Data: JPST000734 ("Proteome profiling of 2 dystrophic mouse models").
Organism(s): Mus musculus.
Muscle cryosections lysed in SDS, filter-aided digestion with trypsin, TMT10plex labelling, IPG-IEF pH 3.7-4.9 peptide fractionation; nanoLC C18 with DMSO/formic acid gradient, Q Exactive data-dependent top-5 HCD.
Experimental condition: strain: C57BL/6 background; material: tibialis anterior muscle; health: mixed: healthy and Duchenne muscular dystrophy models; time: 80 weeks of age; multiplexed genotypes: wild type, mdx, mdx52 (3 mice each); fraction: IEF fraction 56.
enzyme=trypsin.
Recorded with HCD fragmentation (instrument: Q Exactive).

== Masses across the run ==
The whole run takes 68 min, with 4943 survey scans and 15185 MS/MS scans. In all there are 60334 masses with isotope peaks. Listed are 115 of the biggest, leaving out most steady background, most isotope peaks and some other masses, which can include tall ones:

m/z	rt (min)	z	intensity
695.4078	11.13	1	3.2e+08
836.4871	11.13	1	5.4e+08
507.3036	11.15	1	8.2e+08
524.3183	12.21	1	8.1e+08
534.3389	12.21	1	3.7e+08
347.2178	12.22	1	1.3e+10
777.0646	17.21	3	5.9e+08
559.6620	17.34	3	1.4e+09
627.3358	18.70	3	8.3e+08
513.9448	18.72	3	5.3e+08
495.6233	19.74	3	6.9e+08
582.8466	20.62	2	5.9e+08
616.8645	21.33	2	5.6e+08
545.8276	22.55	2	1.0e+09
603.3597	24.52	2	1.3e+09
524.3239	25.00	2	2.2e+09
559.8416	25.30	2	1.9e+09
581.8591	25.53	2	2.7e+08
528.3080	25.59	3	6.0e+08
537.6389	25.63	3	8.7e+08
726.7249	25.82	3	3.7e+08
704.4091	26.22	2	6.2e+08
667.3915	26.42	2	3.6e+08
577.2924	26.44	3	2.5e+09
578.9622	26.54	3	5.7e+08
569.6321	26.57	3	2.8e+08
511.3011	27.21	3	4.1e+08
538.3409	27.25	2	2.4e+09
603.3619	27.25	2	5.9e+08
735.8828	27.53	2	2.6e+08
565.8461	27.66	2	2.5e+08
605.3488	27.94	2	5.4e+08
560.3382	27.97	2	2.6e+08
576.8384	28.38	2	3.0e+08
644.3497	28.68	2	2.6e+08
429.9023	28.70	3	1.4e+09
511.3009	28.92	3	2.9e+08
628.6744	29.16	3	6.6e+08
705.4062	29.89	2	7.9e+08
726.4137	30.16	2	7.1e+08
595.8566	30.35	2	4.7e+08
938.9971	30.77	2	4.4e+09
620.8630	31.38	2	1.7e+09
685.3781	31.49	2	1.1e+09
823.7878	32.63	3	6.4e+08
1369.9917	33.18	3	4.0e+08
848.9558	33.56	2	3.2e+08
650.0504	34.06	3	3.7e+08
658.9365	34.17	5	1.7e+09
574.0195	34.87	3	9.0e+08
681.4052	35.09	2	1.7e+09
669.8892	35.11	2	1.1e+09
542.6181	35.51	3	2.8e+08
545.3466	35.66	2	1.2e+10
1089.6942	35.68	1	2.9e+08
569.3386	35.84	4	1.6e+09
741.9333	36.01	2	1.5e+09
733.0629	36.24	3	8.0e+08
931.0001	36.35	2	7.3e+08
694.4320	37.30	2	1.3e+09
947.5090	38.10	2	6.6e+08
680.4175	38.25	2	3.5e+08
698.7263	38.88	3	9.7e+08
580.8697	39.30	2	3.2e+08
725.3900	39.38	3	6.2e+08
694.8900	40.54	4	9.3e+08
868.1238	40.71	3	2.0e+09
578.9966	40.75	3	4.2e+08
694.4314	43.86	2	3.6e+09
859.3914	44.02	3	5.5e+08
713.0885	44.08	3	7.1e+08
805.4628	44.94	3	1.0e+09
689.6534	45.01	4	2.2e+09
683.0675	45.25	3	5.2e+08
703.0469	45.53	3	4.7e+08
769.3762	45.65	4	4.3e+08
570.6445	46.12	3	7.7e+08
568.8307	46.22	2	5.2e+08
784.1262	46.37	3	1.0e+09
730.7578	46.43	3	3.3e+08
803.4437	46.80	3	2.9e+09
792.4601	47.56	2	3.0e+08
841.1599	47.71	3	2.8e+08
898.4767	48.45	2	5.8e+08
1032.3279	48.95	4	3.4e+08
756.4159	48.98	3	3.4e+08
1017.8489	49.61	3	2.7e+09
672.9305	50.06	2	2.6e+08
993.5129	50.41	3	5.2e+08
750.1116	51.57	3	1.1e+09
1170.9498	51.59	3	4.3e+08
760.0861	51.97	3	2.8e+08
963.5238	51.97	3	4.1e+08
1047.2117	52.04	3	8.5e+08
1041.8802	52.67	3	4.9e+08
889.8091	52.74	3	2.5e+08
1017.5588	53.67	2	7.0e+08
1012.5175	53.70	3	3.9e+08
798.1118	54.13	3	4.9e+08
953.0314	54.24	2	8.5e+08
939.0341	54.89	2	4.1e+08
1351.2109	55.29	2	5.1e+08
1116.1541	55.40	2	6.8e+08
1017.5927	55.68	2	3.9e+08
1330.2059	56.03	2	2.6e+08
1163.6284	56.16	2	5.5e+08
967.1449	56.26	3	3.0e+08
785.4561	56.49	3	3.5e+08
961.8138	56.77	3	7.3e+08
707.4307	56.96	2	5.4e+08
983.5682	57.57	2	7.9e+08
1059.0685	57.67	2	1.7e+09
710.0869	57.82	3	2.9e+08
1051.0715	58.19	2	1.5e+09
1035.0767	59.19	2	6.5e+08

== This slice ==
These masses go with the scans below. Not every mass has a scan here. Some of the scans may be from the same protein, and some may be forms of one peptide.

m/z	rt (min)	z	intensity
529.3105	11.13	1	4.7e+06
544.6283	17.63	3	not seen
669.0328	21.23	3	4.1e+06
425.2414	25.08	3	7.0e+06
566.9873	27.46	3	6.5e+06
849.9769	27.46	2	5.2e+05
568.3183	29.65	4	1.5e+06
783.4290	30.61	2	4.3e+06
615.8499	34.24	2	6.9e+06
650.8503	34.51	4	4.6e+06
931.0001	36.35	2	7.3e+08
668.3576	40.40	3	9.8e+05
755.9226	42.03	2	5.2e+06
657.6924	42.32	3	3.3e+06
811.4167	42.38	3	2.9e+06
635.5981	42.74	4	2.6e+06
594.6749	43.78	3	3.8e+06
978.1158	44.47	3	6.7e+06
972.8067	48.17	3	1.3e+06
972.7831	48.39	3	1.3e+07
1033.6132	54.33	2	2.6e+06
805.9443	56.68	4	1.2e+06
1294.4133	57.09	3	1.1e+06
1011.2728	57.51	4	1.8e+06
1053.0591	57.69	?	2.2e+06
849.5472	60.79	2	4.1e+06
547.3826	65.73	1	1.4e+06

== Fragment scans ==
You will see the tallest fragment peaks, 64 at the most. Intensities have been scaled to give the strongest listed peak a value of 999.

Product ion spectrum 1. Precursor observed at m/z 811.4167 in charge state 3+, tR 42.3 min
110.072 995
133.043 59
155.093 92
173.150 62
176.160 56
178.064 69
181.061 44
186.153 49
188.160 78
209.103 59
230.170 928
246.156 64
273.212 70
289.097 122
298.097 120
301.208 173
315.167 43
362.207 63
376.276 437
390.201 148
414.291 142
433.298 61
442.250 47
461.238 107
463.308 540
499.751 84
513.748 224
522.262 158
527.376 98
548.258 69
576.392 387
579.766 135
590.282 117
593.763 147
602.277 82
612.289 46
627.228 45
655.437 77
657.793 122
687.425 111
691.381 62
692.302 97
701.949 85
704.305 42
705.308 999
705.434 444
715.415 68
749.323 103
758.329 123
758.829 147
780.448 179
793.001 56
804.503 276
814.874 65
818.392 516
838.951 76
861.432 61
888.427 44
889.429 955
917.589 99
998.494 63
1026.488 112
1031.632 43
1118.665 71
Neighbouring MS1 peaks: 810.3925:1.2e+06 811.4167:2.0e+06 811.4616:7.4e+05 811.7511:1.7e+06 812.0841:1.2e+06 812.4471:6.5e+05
Match: [+229.1629]-C[+57.0215]AEDLAHC[+57.0215]QSNLVELSK[+229.1629]
Probability correct: 99%
Other contenders: n/a
Annotated peaks: 376.276 is y1; 463.308 is y2; 576.392 is y3; 705.434 is y4; 804.503 is y5; 917.589 is y6; 1031.632 is y7; 1118.665 is y8; 390.201 is b1; 461.238 is b2; 590.282 is b3; 705.308 is b4; 818.392 is b5; 889.429 is b6; 1026.488 is b7; 513.748 is b7^2; 593.763 is b8^2; 657.793 is b9^2; 758.329 is b11^2; 814.874 is b12^2; 687.425 is y4-H2O; 692.302 is b10-H2O^2; 749.323 is b11-H2O^2; 362.207 is a1; 861.432 is a6; 998.494 is a7; 209.103 is internal-AH; 289.097 is internal-C[+57.0215]Q; 298.097 is internal-HC[+57.0215]; 315.167 is internal-SNL; 110.072 is immonium H; 133.043 is immonium C(cam); 230.170 is tag ion; 758.829 is b11^2 13C

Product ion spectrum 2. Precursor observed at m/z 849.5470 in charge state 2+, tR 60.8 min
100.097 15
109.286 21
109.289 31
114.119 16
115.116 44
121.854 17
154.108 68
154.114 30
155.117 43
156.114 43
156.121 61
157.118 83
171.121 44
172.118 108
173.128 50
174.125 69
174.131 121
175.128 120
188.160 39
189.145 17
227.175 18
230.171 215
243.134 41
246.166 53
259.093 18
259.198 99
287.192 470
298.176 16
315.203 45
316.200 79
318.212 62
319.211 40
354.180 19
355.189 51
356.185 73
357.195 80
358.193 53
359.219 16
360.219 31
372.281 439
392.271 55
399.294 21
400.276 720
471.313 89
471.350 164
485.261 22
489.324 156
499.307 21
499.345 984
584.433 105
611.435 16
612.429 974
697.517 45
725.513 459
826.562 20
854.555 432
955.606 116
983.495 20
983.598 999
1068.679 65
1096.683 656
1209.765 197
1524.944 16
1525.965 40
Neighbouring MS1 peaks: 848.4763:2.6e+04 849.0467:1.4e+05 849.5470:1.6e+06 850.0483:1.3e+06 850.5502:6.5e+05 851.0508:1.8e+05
Match: not identified

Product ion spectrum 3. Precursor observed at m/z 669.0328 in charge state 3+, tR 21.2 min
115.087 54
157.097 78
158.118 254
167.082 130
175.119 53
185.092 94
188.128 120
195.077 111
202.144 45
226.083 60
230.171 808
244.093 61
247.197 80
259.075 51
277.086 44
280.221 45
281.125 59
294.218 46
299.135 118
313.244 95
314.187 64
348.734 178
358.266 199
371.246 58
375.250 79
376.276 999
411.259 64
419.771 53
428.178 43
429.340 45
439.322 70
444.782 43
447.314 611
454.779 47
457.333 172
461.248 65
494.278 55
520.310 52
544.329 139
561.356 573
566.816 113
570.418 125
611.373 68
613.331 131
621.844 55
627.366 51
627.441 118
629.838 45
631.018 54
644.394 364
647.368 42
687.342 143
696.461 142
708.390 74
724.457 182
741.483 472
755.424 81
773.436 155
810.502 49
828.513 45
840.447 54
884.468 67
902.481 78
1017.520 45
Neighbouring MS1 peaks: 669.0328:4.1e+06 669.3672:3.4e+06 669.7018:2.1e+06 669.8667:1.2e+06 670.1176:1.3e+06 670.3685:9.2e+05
Match: [+229.1629]-KVLGNPSNEEM[+15.9949]NAK[+229.1629]
Probability correct: 60%
Other contenders: K[+229.1629]VLGNPSNEEM[+15.9949]NAK[+229.1629], 40%
The fragments leave the site open.
Annotated peaks under the best match: 376.276 is y1; 447.314 is y2; 561.356 is y3; 708.390 is y4; 358.266 is b1; 457.333 is b2; 570.418 is b3; 627.441 is b4; 741.483 is b5; 371.246 is b5^2; 419.771 is b6^2; 520.310 is b8^2; 544.329 is y3-NH3; 644.394 is y4-CH4SO; 773.436 is y5-CH4SO; 902.481 is y6-CH4SO; 439.322 is b2-H2O; 724.457 is b5-NH3; 411.259 is b6-NH3^2; 454.779 is b7-NH3^2; 429.340 is a2; 157.097 is internal-PS-CO; 167.082 is internal-PS-H2O; 185.092 is internal-PS; 226.083 is internal-NE-H2O; 244.093 is internal-NE; 259.075 is internal-EM[+15.9949]-H2O; 277.086 is internal-EM[+15.9949]; 281.125 is internal-NPS-H2O; 299.135 is internal-NPS; 428.178 is internal-PSNE; 230.171 is tag ion

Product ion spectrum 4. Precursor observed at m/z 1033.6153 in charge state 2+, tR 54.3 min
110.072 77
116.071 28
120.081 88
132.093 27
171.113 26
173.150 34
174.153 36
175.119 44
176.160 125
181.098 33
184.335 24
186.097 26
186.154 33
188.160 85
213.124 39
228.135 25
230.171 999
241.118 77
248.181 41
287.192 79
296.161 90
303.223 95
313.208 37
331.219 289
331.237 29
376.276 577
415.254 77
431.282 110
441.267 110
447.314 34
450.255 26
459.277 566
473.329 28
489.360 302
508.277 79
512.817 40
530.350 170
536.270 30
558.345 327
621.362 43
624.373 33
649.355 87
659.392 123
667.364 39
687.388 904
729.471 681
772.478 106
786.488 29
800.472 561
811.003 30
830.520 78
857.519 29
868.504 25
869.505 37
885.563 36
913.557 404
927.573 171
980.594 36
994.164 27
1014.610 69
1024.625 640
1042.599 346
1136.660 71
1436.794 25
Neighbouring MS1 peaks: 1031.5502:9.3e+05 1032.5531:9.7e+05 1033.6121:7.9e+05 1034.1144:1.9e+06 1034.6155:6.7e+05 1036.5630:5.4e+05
Match: [+229.1629]-TQVELLEPPTPE[+14.0157]LK[+229.1629]
Probability correct: 90%
Other contenders: n/a
Annotated peaks: 376.276 is y1; 489.360 is y2; 729.471 is y4; 830.520 is y5; 927.573 is y6; 1024.625 is y7; 512.817 is y7^2; 868.504 is y13^2; 331.219 is b1; 459.277 is b2; 558.345 is b3; 687.388 is b4; 800.472 is b5; 913.557 is b6; 1042.599 is b7; 441.267 is b2-H2O; 303.223 is a1; 431.282 is a2; 530.350 is a3; 659.392 is a4; 772.478 is a5; 885.563 is a6; 1014.610 is a7; 213.124 is internal-PE[+14.0157]-CO; 228.135 is internal-QV; 241.118 is internal-PE[+14.0157]; 296.161 is internal-PPT; 536.270 is internal-PPTPE[+14.0157]; 649.355 is internal-PPTPE[+14.0157]L; 230.171 is tag ion

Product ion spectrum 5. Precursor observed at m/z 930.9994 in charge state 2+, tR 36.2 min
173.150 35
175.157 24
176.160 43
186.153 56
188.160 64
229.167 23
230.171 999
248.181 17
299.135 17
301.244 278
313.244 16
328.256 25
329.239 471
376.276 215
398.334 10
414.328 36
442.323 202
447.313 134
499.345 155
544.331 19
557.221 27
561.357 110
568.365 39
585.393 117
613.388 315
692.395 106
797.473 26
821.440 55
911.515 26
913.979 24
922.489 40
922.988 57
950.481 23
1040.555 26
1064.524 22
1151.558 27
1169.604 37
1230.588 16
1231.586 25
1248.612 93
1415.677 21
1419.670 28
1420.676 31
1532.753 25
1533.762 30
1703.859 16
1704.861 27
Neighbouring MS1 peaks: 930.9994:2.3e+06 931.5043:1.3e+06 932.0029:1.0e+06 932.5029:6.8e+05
Match: [+229.1629]-VLGNPSNEEMNAK[+229.1629]
Probability correct: 99%
Other contenders: n/a
Annotated peaks: 376.276 is y1; 447.313 is y2; 561.357 is y3; 692.395 is y4; 821.440 is y5; 950.481 is y6; 1064.524 is y7; 1151.558 is y8; 1248.612 is y9; 1419.670 is y11; 1532.753 is y12; 329.239 is b1; 442.323 is b2; 499.345 is b3; 613.388 is b4; 797.473 is b6; 911.515 is b7; 1040.555 is b8; 1169.604 is b9; 544.331 is y3-NH3; 1231.586 is y9-NH3; 301.244 is a1; 414.328 is a2; 585.393 is a4; 922.489 is parent-NH3^2; 299.135 is internal-NPS; 557.221 is internal-PSNEE; 230.171 is tag ion; 922.988 is parent-NH3^2 13C; 1420.676 is y11 13C; 1533.762 is y12 13C

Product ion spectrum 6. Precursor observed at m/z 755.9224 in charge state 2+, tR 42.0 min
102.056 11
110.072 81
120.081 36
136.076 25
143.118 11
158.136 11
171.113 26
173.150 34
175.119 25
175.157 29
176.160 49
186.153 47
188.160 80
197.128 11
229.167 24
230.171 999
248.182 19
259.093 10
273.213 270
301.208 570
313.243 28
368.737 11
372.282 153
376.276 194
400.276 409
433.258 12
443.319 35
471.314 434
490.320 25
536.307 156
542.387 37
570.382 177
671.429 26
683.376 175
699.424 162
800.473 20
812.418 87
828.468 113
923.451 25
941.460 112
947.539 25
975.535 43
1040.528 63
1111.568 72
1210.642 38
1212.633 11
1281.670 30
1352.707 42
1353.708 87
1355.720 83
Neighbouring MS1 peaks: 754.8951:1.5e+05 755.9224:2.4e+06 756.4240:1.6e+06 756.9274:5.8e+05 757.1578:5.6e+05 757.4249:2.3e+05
Match: [+229.1629]-AVAVEEFC[+57.0215]K[+229.1629]
Probability correct: 99%
Other contenders: n/a
Annotated peaks: 376.276 is y1; 536.307 is y2; 683.376 is y3; 812.418 is y4; 941.460 is y5; 1040.528 is y6; 1111.568 is y7; 1210.642 is y8; 301.208 is b1; 400.276 is b2; 471.314 is b3; 570.382 is b4; 699.424 is b5; 828.468 is b6; 975.535 is b7; 923.451 is y5-H2O; 273.213 is a1; 372.282 is a2; 443.319 is a3; 542.387 is a4; 671.429 is a5; 800.473 is a6; 947.539 is a7; 143.118 is internal-VA-CO; 171.113 is internal-VA; 259.093 is internal-EE; 102.056 is immonium E; 120.081 is immonium F; 230.171 is tag ion

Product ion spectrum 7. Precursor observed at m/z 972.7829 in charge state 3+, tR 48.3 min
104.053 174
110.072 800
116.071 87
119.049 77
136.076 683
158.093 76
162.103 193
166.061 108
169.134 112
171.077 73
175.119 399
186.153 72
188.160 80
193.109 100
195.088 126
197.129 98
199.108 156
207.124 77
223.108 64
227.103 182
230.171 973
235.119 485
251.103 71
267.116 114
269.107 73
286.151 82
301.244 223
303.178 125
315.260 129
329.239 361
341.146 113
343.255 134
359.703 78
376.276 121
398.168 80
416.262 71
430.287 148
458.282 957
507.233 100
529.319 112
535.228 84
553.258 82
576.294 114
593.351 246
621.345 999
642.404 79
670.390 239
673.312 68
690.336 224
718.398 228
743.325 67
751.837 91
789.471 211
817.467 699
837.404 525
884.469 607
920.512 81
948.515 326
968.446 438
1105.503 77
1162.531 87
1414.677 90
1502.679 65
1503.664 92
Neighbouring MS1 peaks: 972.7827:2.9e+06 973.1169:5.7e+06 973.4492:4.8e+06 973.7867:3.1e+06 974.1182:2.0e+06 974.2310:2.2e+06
Match: [+229.1629]-VEYPVMYSTDPENGHMFNC[+57.0215]IQR
Probability correct: 99%
Other contenders: n/a
Annotated peaks: 175.119 is y1; 303.178 is y2; 416.262 is y3; 576.294 is y4; 690.336 is y5; 837.404 is y6; 968.446 is y7; 1105.503 is y8; 553.258 is y8^2; 1162.531 is y9; 751.837 is y12^2; 329.239 is b1; 458.282 is b2; 621.345 is b3; 718.398 is b4; 817.467 is b5; 948.515 is b6; 1414.677 is b10; 158.093 is y1-NH3; 286.151 is y2-NH3; 673.312 is y5-NH3; 743.325 is y12-NH3^2; 301.244 is a1; 430.287 is a2; 593.351 is a3; 789.471 is a5; 920.512 is a6; 169.134 is internal-PV-CO; 195.088 is internal-GH; 197.129 is internal-PV; 199.108 is internal-PE-CO; 223.108 is internal-YS-CO; 227.103 is internal-PE; 251.103 is internal-YS; 269.107 is internal-HM; 341.146 is internal-PEN; 398.168 is internal-PENG; 535.228 is internal-PENGH; 104.053 is immonium M; 110.072 is immonium H; 136.076 is immonium Y; 230.171 is tag ion

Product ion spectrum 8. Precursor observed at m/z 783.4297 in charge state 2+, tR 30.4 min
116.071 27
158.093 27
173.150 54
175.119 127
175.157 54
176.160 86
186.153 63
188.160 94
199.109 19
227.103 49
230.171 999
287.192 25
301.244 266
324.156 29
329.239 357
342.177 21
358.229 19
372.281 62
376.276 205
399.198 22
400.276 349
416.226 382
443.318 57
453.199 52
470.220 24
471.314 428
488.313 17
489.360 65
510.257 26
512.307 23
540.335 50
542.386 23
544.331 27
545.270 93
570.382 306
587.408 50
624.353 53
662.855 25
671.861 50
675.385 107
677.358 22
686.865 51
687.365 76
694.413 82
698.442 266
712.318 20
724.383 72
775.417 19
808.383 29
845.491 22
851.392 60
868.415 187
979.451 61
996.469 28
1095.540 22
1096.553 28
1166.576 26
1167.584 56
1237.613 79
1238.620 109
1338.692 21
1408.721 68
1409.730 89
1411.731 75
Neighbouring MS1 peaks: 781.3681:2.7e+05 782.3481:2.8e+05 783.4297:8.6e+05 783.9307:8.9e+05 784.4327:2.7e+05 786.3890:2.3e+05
Match: [+229.1629]-VAAVQPPEEGPSR
Probability correct: 99%
Other contenders: n/a
Annotated peaks: 175.119 is y1; 416.226 is y4; 545.270 is y5; 868.415 is y8; 996.469 is y9; 1095.540 is y10; 1166.576 is y11; 1237.613 is y12; 329.239 is b1; 400.276 is b2; 471.314 is b3; 570.382 is b4; 698.442 is b5; 158.093 is y1-NH3; 342.177 is y3-NH3; 399.198 is y4-NH3; 851.392 is y8-NH3; 979.451 is y9-NH3; 301.244 is a1; 372.281 is a2; 443.318 is a3; 542.386 is a4; 199.109 is internal-PE-CO; 227.103 is internal-PE; 324.156 is internal-PPE; 453.199 is internal-PPEE; 230.171 is tag ion; 1096.553 is y10 13C; 1238.620 is y12 13C

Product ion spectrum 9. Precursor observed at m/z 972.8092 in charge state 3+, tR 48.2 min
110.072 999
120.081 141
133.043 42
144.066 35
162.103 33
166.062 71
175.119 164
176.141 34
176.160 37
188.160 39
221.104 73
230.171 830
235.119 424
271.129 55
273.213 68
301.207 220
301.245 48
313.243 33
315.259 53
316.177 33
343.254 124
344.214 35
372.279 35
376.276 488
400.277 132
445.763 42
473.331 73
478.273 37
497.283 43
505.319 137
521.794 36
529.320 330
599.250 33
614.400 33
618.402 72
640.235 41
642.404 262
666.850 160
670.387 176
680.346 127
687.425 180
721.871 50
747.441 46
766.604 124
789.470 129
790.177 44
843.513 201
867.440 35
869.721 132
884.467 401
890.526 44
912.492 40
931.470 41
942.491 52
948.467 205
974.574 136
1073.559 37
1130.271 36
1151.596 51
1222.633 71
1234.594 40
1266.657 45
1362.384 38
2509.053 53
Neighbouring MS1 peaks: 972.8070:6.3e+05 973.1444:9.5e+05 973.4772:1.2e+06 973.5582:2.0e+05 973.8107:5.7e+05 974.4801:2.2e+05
Match: [+229.1629]-AVEIFTTC[+57.0215]AHM[+15.9949]IC[+57.0215]NM[+15.9949]EELEK[+229.1629]
Probability correct: 99%
Other contenders: n/a
Annotated peaks: 376.276 is y1; 505.319 is y2; 618.402 is y3; 747.441 is y4; 301.207 is b1; 400.277 is b2; 529.320 is b3; 642.404 is b4; 789.470 is b5; 890.526 is b6; 1151.596 is b8; 1222.633 is b9; 680.346 is b10^2; 273.213 is a1; 372.279 is a2; 110.072 is immonium H; 120.081 is immonium F; 133.043 is immonium C(cam); 230.171 is tag ion

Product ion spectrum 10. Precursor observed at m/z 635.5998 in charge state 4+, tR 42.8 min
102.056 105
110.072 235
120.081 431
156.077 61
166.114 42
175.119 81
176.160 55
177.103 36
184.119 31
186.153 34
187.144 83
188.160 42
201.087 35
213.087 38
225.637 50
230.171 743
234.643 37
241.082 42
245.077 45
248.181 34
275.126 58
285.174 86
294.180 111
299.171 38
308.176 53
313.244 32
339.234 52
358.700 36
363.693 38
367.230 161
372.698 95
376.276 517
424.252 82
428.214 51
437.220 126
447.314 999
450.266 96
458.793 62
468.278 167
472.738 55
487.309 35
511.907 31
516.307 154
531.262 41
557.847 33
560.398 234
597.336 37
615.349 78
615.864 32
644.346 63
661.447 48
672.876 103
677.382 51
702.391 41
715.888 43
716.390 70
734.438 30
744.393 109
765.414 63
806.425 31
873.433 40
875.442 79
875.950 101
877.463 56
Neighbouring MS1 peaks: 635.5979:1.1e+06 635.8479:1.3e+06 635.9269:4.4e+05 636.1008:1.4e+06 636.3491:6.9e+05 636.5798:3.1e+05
Match: [+229.1629]-HTFEEAEK[+229.1629]GFDETLAK[+229.1629]
Probability correct: 99%
Other contenders: n/a
Annotated peaks: 376.276 is y1; 447.314 is y2; 560.398 is y3; 661.447 is y4; 367.230 is b1; 184.119 is b1^2; 468.278 is b2; 234.643 is b2^2; 615.349 is b3; 308.176 is b3^2; 744.393 is b4; 372.698 is b4^2; 873.433 is b5; 437.220 is b5^2; 472.738 is b6^2; 715.888 is b8^2; 875.442 is b11^2; 450.266 is b2-H2O; 225.637 is b2-H2O^2; 597.336 is b3-H2O; 299.171 is b3-H2O^2; 363.693 is b4-H2O^2; 428.214 is b5-H2O^2; 339.234 is a1; 716.390 is a4; 201.087 is internal-EA; 245.077 is internal-DE; 487.309 is internal-EK[+229.1629]; 677.382 is internal-K[+229.1629]GFD; 102.056 is immonium E; 110.072 is immonium H; 120.081 is immonium F; 230.171 is tag ion; 875.950 is b11^2 13C

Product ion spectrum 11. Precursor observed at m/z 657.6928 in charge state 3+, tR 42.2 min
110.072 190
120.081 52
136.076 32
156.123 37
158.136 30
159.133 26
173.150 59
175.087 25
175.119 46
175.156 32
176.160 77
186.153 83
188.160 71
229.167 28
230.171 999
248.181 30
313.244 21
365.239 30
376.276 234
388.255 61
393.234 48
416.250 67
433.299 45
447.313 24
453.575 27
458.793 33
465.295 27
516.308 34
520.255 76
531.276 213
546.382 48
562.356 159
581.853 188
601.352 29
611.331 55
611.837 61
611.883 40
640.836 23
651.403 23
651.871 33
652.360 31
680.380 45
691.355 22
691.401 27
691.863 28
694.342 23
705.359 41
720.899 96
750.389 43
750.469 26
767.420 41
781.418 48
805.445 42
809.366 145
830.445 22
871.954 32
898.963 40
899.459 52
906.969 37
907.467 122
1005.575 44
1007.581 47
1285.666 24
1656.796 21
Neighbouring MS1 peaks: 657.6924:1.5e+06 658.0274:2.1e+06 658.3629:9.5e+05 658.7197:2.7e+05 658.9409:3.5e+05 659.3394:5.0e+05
Match: [+229.1629]-WDYDK[+229.1629]NEWK[+229.1629]
Probability correct: 99%
Other contenders: n/a
Annotated peaks: 376.276 is y1; 562.356 is y2; 691.401 is y3; 805.445 is y4; 581.853 is y5^2; 720.899 is y7^2; 416.250 is b1; 531.276 is b2; 694.342 is b3; 809.366 is b4; 640.836 is b6^2; 705.359 is b7^2; 388.255 is a1; 601.352 is internal-K[+229.1629]NE; 136.076 is immonium Y; 230.171 is tag ion

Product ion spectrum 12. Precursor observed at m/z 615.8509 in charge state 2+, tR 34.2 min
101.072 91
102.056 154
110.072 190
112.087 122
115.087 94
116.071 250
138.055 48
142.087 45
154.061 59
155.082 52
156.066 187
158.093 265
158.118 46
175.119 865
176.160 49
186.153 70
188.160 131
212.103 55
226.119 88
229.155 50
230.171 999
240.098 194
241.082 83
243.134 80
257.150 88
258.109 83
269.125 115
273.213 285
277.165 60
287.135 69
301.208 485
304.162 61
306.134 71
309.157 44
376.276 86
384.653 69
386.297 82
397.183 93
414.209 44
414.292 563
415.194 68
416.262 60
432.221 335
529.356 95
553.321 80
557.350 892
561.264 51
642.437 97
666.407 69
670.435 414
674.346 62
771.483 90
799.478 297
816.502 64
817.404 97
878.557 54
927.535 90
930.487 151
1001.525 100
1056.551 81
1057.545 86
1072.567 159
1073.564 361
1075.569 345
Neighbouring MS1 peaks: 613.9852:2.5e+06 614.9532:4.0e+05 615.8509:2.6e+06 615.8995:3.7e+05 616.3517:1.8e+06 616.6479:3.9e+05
Match: [+229.1629]-ALE[+14.0157]LEQER
Probability correct: 90%
Other contenders: n/a
Annotated peaks: 175.119 is y1; 304.162 is y2; 432.221 is y3; 561.264 is y4; 674.346 is y5; 817.404 is y6; 930.487 is y7; 301.208 is b1; 414.292 is b2; 557.350 is b3; 670.435 is b4; 799.478 is b5; 927.535 is b6; 158.093 is y1-NH3; 287.135 is y2-NH3; 414.209 is y3-H2O; 415.194 is y3-NH3; 273.213 is a1; 386.297 is a2; 529.356 is a3; 642.437 is a4; 771.483 is a5; 229.155 is internal-LE[+14.0157]-CO; 240.098 is internal-EQ-H2O; 243.134 is internal-LE; 257.150 is internal-LE[+14.0157]; 258.109 is internal-EQ; 101.072 is immonium Q; 102.056 is immonium E; 112.087 is immonium R-NH3; 230.171 is tag ion

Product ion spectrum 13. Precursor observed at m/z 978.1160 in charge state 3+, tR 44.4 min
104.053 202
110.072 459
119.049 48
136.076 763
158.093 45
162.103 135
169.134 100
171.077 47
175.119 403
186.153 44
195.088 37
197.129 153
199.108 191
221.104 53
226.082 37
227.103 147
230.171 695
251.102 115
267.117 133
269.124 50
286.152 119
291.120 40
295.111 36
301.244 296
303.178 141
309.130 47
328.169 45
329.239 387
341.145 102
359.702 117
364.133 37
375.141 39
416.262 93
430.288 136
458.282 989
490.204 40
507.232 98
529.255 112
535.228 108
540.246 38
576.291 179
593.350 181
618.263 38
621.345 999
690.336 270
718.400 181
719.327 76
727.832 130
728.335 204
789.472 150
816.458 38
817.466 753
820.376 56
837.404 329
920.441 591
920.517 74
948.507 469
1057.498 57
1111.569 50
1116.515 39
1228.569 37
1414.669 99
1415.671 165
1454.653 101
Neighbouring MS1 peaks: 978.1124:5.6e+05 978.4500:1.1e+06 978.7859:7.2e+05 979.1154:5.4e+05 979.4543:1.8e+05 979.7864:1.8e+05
Compared with scan 7, the neutral mass is about 16.00 Da heavier. Shared peaks include that scan's b6, b10, y1, y2, y3, y4, y5 and y6.
Match: [+229.1629]-VEYPVMYSTDPENGHM[+15.9949]FNC[+57.0215]IQR
Probability correct: 99%
Other contenders: n/a
Annotated peaks: 175.119 is y1; 303.178 is y2; 416.262 is y3; 576.291 is y4; 690.336 is y5; 837.404 is y6; 329.239 is b1; 458.282 is b2; 621.345 is b3; 718.400 is b4; 817.466 is b5; 948.507 is b6; 1111.569 is b7; 1414.669 is b10; 158.093 is y1-NH3; 286.152 is y2-NH3; 820.376 is y6-NH3; 920.441 is y7-CH4SO; 1057.498 is y8-CH4SO; 1228.569 is y10-CH4SO; 1454.653 is y12-CH4SO; 301.244 is a1; 430.288 is a2; 593.350 is a3; 789.472 is a5; 920.517 is a6; 169.134 is internal-PV-CO; 195.088 is internal-GH; 197.129 is internal-PV; 199.108 is internal-PE-CO; 227.103 is internal-PE; 251.102 is internal-YS; 267.117 is internal-MY-CO; 295.111 is internal-MY; 309.130 is internal-NGH; 328.169 is internal-PVM; 341.145 is internal-PEN; 535.228 is internal-PENGH; 104.053 is immonium M; 110.072 is immonium H; 136.076 is immonium Y; 230.171 is tag ion; 1415.671 is b10 13C

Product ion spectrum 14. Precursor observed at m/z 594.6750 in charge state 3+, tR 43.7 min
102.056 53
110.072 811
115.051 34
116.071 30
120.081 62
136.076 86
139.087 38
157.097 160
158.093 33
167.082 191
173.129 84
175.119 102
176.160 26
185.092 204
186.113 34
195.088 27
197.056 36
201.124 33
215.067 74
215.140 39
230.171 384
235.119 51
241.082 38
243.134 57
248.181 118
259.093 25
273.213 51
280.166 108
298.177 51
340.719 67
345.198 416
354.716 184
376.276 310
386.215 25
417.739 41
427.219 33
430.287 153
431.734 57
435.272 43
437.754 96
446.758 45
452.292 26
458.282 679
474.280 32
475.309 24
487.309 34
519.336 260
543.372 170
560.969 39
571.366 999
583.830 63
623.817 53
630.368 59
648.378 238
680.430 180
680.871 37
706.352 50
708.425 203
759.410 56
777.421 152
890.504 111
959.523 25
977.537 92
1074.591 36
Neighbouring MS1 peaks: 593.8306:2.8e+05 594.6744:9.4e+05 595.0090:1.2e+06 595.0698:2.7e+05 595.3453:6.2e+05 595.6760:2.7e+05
Match: [+229.1629]-DLLHPSLEEE[+14.0157]K[+229.1629]
Probability correct: 80%
Other contenders: [+229.1629]-DLLHPSLEE[+14.0157]EK[+229.1629], 5%
The fragments leave the site open.
Annotated peaks under the best match: 376.276 is y1; 519.336 is y2; 648.378 is y3; 777.421 is y4; 890.504 is y5; 977.537 is y6; 1074.591 is y7; 345.198 is b1; 458.282 is b2; 571.366 is b3; 708.425 is b4; 354.716 is b4^2; 446.758 is b6^2; 630.368 is y3-H2O; 759.410 is y4-H2O; 959.523 is y6-H2O; 437.754 is b6-H2O^2; 430.287 is a2; 543.372 is a3; 680.430 is a4; 157.097 is internal-PS-CO; 167.082 is internal-PS-H2O; 173.129 is internal-SL-CO; 185.092 is internal-PS; 201.124 is internal-SL; 215.140 is internal-LE-CO; 235.119 is internal-HP; 241.082 is internal-EE-H2O; 243.134 is internal-LE; 259.093 is internal-EE; 280.166 is internal-PSL-H2O; 298.177 is internal-PSL; 427.219 is internal-PSLE; 102.056 is immonium E; 110.072 is immonium H; 230.171 is tag ion

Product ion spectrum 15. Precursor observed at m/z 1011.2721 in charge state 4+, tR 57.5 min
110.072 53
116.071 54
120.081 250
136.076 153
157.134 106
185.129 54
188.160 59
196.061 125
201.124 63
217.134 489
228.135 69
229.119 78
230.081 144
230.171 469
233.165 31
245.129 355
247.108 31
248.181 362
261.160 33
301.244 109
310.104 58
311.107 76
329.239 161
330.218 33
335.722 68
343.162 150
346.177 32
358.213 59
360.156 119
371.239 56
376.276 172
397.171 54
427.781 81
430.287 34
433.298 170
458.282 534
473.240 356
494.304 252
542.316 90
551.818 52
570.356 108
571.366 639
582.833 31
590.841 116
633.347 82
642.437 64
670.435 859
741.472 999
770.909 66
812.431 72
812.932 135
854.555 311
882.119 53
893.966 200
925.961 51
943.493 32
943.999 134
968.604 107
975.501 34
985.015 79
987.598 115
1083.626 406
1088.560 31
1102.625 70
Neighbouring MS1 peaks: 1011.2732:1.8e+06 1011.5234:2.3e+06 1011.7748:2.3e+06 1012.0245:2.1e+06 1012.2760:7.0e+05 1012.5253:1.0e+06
Match: [+229.1629]-VEIVAINDPFIDLNYMVYMFQYDSTHGK[+229.1629]FN
Probability correct: 90%
Other contenders: n/a
Annotated peaks: 329.239 is b1; 458.282 is b2; 571.366 is b3; 670.435 is b4; 741.472 is b5; 854.555 is b6; 968.604 is b7; 1083.626 is b8; 301.244 is a1; 430.287 is a2; 642.437 is a4; 157.134 is internal-AI-CO; 185.129 is internal-AI; 201.124 is internal-ID-CO; 217.134 is internal-PF-CO; 228.135 is internal-IN; 229.119 is internal-ID; 233.165 is internal-FI-CO; 245.129 is internal-PF; 261.160 is internal-FI; 343.162 is internal-IND; 358.213 is internal-PFI; 360.156 is internal-DPF; 473.240 is internal-DPFI; 110.072 is immonium H; 120.081 is immonium F; 136.076 is immonium Y; 230.171 is tag ion

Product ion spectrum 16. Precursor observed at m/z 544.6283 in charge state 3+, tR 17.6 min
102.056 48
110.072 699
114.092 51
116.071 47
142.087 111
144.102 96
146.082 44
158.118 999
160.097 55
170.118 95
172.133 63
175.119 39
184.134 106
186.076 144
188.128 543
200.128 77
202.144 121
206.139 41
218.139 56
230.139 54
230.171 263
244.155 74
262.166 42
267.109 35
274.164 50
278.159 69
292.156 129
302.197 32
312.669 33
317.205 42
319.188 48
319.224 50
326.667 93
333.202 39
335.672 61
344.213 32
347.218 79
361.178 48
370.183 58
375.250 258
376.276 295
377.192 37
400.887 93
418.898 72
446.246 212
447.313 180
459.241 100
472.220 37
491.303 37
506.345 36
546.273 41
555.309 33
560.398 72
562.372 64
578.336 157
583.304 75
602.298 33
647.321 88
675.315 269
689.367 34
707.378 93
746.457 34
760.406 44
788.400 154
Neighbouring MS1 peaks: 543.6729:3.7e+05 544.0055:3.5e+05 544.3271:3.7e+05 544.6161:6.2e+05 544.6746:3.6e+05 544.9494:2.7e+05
Match: [+229.1629]-SEHSSEGELAK[+229.1629]
Probability correct: 99%
Other contenders: n/a
Annotated peaks: 376.276 is y1; 447.313 is y2; 560.398 is y3; 746.457 is y5; 317.205 is b1; 446.246 is b2; 583.304 is b3; 292.156 is b3^2; 335.672 is b4^2; 472.220 is b7^2; 326.667 is b4-H2O^2; 370.183 is b5-H2O^2; 555.309 is a3; 102.056 is immonium E; 110.072 is immonium H; 230.171 is tag ion

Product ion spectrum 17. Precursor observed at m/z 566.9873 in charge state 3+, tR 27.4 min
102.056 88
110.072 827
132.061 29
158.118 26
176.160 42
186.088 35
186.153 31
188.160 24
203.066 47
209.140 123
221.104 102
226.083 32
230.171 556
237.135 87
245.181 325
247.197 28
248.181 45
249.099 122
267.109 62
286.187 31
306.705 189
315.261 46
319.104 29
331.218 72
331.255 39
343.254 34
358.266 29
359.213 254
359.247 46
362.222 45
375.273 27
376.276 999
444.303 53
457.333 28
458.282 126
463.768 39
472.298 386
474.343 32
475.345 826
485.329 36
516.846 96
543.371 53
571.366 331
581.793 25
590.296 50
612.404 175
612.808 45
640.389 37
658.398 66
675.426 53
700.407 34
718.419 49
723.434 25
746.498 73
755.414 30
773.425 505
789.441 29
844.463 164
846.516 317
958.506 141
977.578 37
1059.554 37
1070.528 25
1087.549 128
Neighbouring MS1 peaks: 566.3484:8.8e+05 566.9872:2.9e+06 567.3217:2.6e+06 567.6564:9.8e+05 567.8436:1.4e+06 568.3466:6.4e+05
Match: [+229.1629]-ELVSDANQ[+0.9840]HVK[+229.1629]
Probability correct: 90%
Other contenders: [+229.1629]-ELVSDAN[+0.9840]QHVK[+229.1629], 10%
The fragments leave the site open.
Annotated peaks under the best match: 376.276 is y1; 475.345 is y2; 612.404 is y3; 306.705 is y3^2; 463.768 is y6^2; 359.213 is b1; 472.298 is b2; 571.366 is b3; 658.398 is b4; 773.425 is b5; 844.463 is b6; 958.506 is b7; 1087.549 is b8; 612.808 is b9^2; 358.266 is y1-H2O; 359.247 is y1-NH3; 457.333 is y2-H2O; 723.434 is y4-H2O; 640.389 is b4-H2O; 755.414 is b5-H2O; 1070.528 is b8-NH3; 331.218 is a1; 444.303 is a2; 543.371 is a3; 1059.554 is a8; 186.088 is internal-AN; 203.066 is internal-SD; 209.140 is internal-HV-CO; 237.135 is internal-HV; 267.109 is internal-Q[+0.9840]H; 102.056 is immonium E; 110.072 is immonium H; 230.171 is tag ion

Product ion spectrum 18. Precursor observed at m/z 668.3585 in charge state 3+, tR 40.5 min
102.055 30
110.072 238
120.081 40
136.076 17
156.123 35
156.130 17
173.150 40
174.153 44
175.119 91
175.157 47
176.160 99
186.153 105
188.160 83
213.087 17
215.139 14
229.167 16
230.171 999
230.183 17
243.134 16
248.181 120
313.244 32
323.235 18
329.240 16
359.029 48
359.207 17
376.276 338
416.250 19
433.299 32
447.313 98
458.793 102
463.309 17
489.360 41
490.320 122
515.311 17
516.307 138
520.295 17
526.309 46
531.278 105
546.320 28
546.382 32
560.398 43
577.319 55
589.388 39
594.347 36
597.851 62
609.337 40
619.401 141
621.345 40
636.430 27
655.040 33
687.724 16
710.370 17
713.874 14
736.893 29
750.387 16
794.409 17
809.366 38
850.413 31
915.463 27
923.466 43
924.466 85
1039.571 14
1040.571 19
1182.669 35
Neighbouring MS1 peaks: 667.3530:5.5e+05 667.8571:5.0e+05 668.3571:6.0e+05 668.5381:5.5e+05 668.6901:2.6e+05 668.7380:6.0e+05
Compared with scan 11, this peptide measures about 32.00 Da heavier. Recurring here: that scan's b1, b2, b4 and y1. Shifted by that mass, divided by the ion's charge: scan 11's y2 to 594.347, y5^2 to 597.851, y7^2 to 736.893.
Match: [+229.1629]-WDYDK[+229.1629]NEW[+31.9898]K[+229.1629]
Probability correct: 90%
Other contenders: n/a
Annotated peaks: 376.276 is y1; 594.347 is y2; 597.851 is y5^2; 736.893 is y7^2; 794.409 is y8^2; 416.250 is b1; 531.278 is b2; 809.366 is b4; 577.319 is y2-NH3; 102.055 is immonium E; 136.076 is immonium Y; 230.171 is tag ion

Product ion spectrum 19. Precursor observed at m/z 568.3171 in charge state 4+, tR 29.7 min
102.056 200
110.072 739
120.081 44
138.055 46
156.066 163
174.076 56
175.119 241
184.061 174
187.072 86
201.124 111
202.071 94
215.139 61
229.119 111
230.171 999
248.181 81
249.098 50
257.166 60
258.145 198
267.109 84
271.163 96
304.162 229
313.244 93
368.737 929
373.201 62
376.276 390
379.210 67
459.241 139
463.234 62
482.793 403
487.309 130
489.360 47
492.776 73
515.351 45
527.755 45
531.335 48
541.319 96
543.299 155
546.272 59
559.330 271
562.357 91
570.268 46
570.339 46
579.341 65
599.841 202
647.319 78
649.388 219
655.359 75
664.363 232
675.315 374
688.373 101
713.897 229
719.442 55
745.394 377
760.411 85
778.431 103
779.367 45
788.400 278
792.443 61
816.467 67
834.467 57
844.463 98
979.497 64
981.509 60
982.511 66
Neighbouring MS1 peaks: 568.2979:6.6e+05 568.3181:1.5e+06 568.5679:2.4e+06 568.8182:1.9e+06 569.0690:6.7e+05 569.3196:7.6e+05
Match: [+229.1629]-TK[+100.0160]EGVVEITGK[+229.1629]HEER
Probability correct: 90%
Other contenders: n/a
Annotated peaks: 175.119 is y1; 304.162 is y2; 570.268 is y4; 492.776 is y6^2; 543.299 is y7^2; 599.841 is y8^2; 664.363 is y9^2; 713.897 is y10^2; 559.330 is b2; 688.373 is b3; 745.394 is b4; 373.201 is b4^2; 844.463 is b5; 655.359 is y9-H2O^2; 541.319 is b2-H2O; 271.163 is b2-H2O^2; 531.335 is a2; 816.467 is a5; 102.056 is immonium E; 110.072 is immonium H; 230.171 is tag ion

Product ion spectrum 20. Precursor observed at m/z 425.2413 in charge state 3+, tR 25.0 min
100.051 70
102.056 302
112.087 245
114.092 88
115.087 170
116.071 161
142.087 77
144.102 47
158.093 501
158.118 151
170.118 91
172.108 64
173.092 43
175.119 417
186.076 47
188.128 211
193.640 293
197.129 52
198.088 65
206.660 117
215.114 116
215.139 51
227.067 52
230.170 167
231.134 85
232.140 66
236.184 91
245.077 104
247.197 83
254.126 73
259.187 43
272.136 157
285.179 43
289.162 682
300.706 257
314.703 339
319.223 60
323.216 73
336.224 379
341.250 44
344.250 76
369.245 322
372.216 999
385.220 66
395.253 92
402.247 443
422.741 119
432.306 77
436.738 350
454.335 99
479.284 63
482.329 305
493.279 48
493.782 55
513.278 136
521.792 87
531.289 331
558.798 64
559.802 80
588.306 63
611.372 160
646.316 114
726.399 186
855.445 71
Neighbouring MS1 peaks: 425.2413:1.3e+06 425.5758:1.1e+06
Match: [+229.1629]-RLEDELGGR
Probability correct: 99%
Other contenders: n/a
Annotated peaks: 175.119 is y1; 232.140 is y2; 289.162 is y3; 402.247 is y4; 531.289 is y5; 646.316 is y6; 193.640 is b1^2; 314.703 is b3^2; 372.216 is b4^2; 436.738 is b5^2; 493.279 is b6^2; 521.792 is b7^2; 158.093 is y1-NH3; 215.114 is y2-NH3; 272.136 is y3-NH3; 385.220 is y4-NH3; 513.278 is y5-H2O; 482.329 is b2-NH3; 611.372 is b3-NH3; 726.399 is b4-NH3; 855.445 is b5-NH3; 227.067 is internal-ED-H2O; 245.077 is internal-ED; 102.056 is immonium E; 112.087 is immonium R-NH3; 230.170 is tag ion; 493.782 is b6^2 13C

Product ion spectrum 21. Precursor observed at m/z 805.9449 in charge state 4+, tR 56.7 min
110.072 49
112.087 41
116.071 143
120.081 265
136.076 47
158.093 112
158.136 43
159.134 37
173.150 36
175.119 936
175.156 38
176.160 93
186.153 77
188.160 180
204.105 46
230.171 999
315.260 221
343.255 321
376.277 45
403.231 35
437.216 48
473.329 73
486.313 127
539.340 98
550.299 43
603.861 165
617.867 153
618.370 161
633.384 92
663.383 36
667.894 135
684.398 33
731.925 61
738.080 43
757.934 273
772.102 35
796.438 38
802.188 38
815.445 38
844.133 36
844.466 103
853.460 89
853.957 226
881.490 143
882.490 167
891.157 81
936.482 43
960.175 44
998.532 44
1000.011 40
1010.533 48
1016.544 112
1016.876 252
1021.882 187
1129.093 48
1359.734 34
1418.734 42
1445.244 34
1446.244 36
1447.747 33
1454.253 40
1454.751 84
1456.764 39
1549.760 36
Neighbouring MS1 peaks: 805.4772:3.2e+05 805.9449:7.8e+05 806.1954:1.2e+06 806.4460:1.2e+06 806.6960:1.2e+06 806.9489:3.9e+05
Match: [+229.1629]-IE[+14.0157]FSK[+229.1629]EQQEDFK[+229.1629]EAFLLFDR
Probability correct: 90%
Other contenders: n/a
Annotated peaks: 175.119 is y1; 437.216 is y3; 550.299 is y4; 663.383 is y5; 881.490 is y7; 1010.533 is y8; 684.398 is y9^2; 757.934 is y10^2; 815.445 is y11^2; 960.175 is y19^3; 343.255 is b1; 486.313 is b2; 633.384 is b3; 539.340 is b5^2; 603.861 is b6^2; 667.894 is b7^2; 731.925 is b8^2; 796.438 is b9^2; 853.957 is b10^2; 853.460 is b15^3; 891.157 is b16^3; 158.093 is y1-NH3; 315.260 is a1; 112.087 is immonium R-NH3; 120.081 is immonium F; 230.171 is tag ion

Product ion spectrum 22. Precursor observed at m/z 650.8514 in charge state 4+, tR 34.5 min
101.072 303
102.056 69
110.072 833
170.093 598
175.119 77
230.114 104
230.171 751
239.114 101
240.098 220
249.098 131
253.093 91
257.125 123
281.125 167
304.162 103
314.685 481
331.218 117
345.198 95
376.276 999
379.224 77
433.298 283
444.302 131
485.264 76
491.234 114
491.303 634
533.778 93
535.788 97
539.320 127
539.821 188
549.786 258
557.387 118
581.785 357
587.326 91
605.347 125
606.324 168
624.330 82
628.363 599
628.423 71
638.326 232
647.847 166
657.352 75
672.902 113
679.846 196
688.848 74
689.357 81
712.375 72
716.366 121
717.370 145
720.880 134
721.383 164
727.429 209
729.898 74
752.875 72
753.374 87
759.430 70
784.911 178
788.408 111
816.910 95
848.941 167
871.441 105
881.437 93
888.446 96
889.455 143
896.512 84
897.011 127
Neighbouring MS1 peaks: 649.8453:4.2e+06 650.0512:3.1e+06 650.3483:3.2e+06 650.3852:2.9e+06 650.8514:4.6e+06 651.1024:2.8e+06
Match: [+229.1629]-LREEM[+15.9949]EEITQQQLVHDK[+229.1629]
Probability correct: 99%
Other contenders: n/a
Annotated peaks: 376.276 is y1; 491.303 is y2; 628.363 is y3; 314.685 is y3^2; 727.429 is y4; 753.374 is y16^3; 379.224 is b4^2; 581.785 is b7^2; 638.326 is b8^2; 688.848 is b9^2; 752.875 is b10^2; 816.910 is b11^2; 679.846 is b9-H2O^2; 230.114 is internal-TQ; 253.093 is internal-HD; 257.125 is internal-QQ; 101.072 is immonium Q; 102.056 is immonium E; 110.072 is immonium H; 230.171 is tag ion

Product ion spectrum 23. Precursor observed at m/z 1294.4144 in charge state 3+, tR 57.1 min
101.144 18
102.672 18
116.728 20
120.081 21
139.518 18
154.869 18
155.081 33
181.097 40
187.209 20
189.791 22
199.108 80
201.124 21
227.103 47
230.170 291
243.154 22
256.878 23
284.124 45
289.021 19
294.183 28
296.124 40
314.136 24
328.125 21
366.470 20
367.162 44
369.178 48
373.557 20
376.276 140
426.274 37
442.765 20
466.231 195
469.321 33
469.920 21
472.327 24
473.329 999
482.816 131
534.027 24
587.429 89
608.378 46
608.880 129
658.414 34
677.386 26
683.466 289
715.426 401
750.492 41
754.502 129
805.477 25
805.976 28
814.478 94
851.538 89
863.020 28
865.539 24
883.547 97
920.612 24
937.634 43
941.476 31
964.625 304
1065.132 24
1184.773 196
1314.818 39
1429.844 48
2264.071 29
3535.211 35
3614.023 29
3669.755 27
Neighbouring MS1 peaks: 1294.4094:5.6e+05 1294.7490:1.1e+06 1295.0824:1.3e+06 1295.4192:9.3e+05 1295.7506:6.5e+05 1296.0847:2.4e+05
Match: [+229.1629]-K[+229.1629]YTLPPGVDPTLVSSSLSPEGTLTVEAPLPK[+229.1629]
Probability correct: 90%
Other contenders: n/a
Annotated peaks: 376.276 is y1; 473.329 is y2; 683.466 is y4; 754.502 is y5; 883.547 is y6; 587.429 is b1; 750.492 is b2; 851.538 is b3; 426.274 is b3^2; 964.625 is b4; 482.816 is b4^2; 608.378 is b7^2; 1314.818 is b8; 1429.844 is b9; 715.426 is b9^2; 814.478 is b11^2; 865.539 is y6-H2O; 805.477 is b11-H2O^2; 155.081 is internal-PG; 181.097 is internal-PT-H2O; 199.108 is internal-PT; 201.124 is internal-SL; 227.103 is internal-PE; 284.124 is internal-PEG; 296.124 is internal-DPT-H2O; 314.136 is internal-DPT; 369.178 is internal-PGVD; 466.231 is internal-PPGVD; 230.170 is tag ion; 805.976 is b11-H2O^2 13C

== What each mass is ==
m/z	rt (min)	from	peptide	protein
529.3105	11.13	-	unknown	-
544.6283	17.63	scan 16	[+229.1629]-SEHSSEGELAK[+229.1629]	Bsg
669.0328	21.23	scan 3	[+229.1629]-KVLGNPSNEEM[+15.9949]NAK[+229.1629] (site uncertain)	Myl1
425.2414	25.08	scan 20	[+229.1629]-RLEDELGGR	Vps16
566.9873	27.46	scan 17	[+229.1629]-ELVSDANQ[+0.9840]HVK[+229.1629] (site uncertain)	Ppp2r1a
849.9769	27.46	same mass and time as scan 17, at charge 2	[+229.1629]-ELVSDANQ[+0.9840]HVK[+229.1629] (site uncertain)	Ppp2r1a
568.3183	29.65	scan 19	[+229.1629]-TK[+100.0160]EGVVEITGK[+229.1629]HEER	Hspb1
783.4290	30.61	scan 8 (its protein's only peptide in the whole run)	[+229.1629]-VAAVQPPEEGPSR	Eif4b (rests on one peptide)
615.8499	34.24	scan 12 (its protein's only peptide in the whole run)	[+229.1629]-ALE[+14.0157]LEQER	Msn (or a close relative) (rests on one peptide)
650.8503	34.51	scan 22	[+229.1629]-LREEM[+15.9949]EEITQQQLVHDK[+229.1629]	Mtor
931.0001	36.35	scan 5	[+229.1629]-VLGNPSNEEMNAK[+229.1629]	Myl1
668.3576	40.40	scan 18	[+229.1629]-WDYDK[+229.1629]NEW[+31.9898]K[+229.1629]	Cox4i1
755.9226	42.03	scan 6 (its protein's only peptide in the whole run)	[+229.1629]-AVAVEEFC[+57.0215]K[+229.1629]	Abhd10 (rests on one peptide)
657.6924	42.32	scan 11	[+229.1629]-WDYDK[+229.1629]NEWK[+229.1629]	Cox4i1
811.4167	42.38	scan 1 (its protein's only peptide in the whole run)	[+229.1629]-C[+57.0215]AEDLAHC[+57.0215]QSNLVELSK[+229.1629]	Osbpl6 (rests on one peptide)
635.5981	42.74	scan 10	[+229.1629]-HTFEEAEK[+229.1629]GFDETLAK[+229.1629]	Mtor
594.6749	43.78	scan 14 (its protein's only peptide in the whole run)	[+229.1629]-DLLHPSLEEE[+14.0157]K[+229.1629] (site uncertain)	Rps27l (rests on one peptide)
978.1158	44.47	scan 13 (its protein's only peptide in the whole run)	[+229.1629]-VEYPVMYSTDPENGHM[+15.9949]FNC[+57.0215]IQR	Mgst3 (rests on one peptide)
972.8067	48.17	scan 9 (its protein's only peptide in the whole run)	[+229.1629]-AVEIFTTC[+57.0215]AHM[+15.9949]IC[+57.0215]NM[+15.9949]EELEK[+229.1629]	Ipo9 (rests on one peptide)
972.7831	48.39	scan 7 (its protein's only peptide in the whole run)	[+229.1629]-VEYPVMYSTDPENGHMFNC[+57.0215]IQR	Mgst3 (rests on one peptide)
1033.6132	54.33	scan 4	[+229.1629]-TQVELLEPPTPE[+14.0157]LK[+229.1629]	Gys1
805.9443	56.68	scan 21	[+229.1629]-IE[+14.0157]FSK[+229.1629]EQQEDFK[+229.1629]EAFLLFDR	Myl1
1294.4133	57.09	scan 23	[+229.1629]-K[+229.1629]YTLPPGVDPTLVSSSLSPEGTLTVEAPLPK[+229.1629]	Hspb1
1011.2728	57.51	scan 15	[+229.1629]-VEIVAINDPFIDLNYMVYMFQYDSTHGK[+229.1629]FN	Gapdh
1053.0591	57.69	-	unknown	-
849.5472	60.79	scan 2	unknown	-
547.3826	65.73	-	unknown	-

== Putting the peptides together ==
- Scans 3, 5 and 21: 3 peptides of Myosin light chain 1/3, skeletal muscle isoform (Myl1, P05977). These scans cover residues 39-58 and 87-100 of its 188 residues.
- Scans 10 and 22: 2 peptides of Serine/threonine-protein kinase mTOR (Mtor, Q9JLN9). These scans cover residues 236-251 and 282-298 of its 2549 residues.
- Scans 19 and 23: 2 peptides of Heat shock protein beta-1 (Hspb1, P14602). These scans cover residues 117-131 and 145-175 of its 209 residues.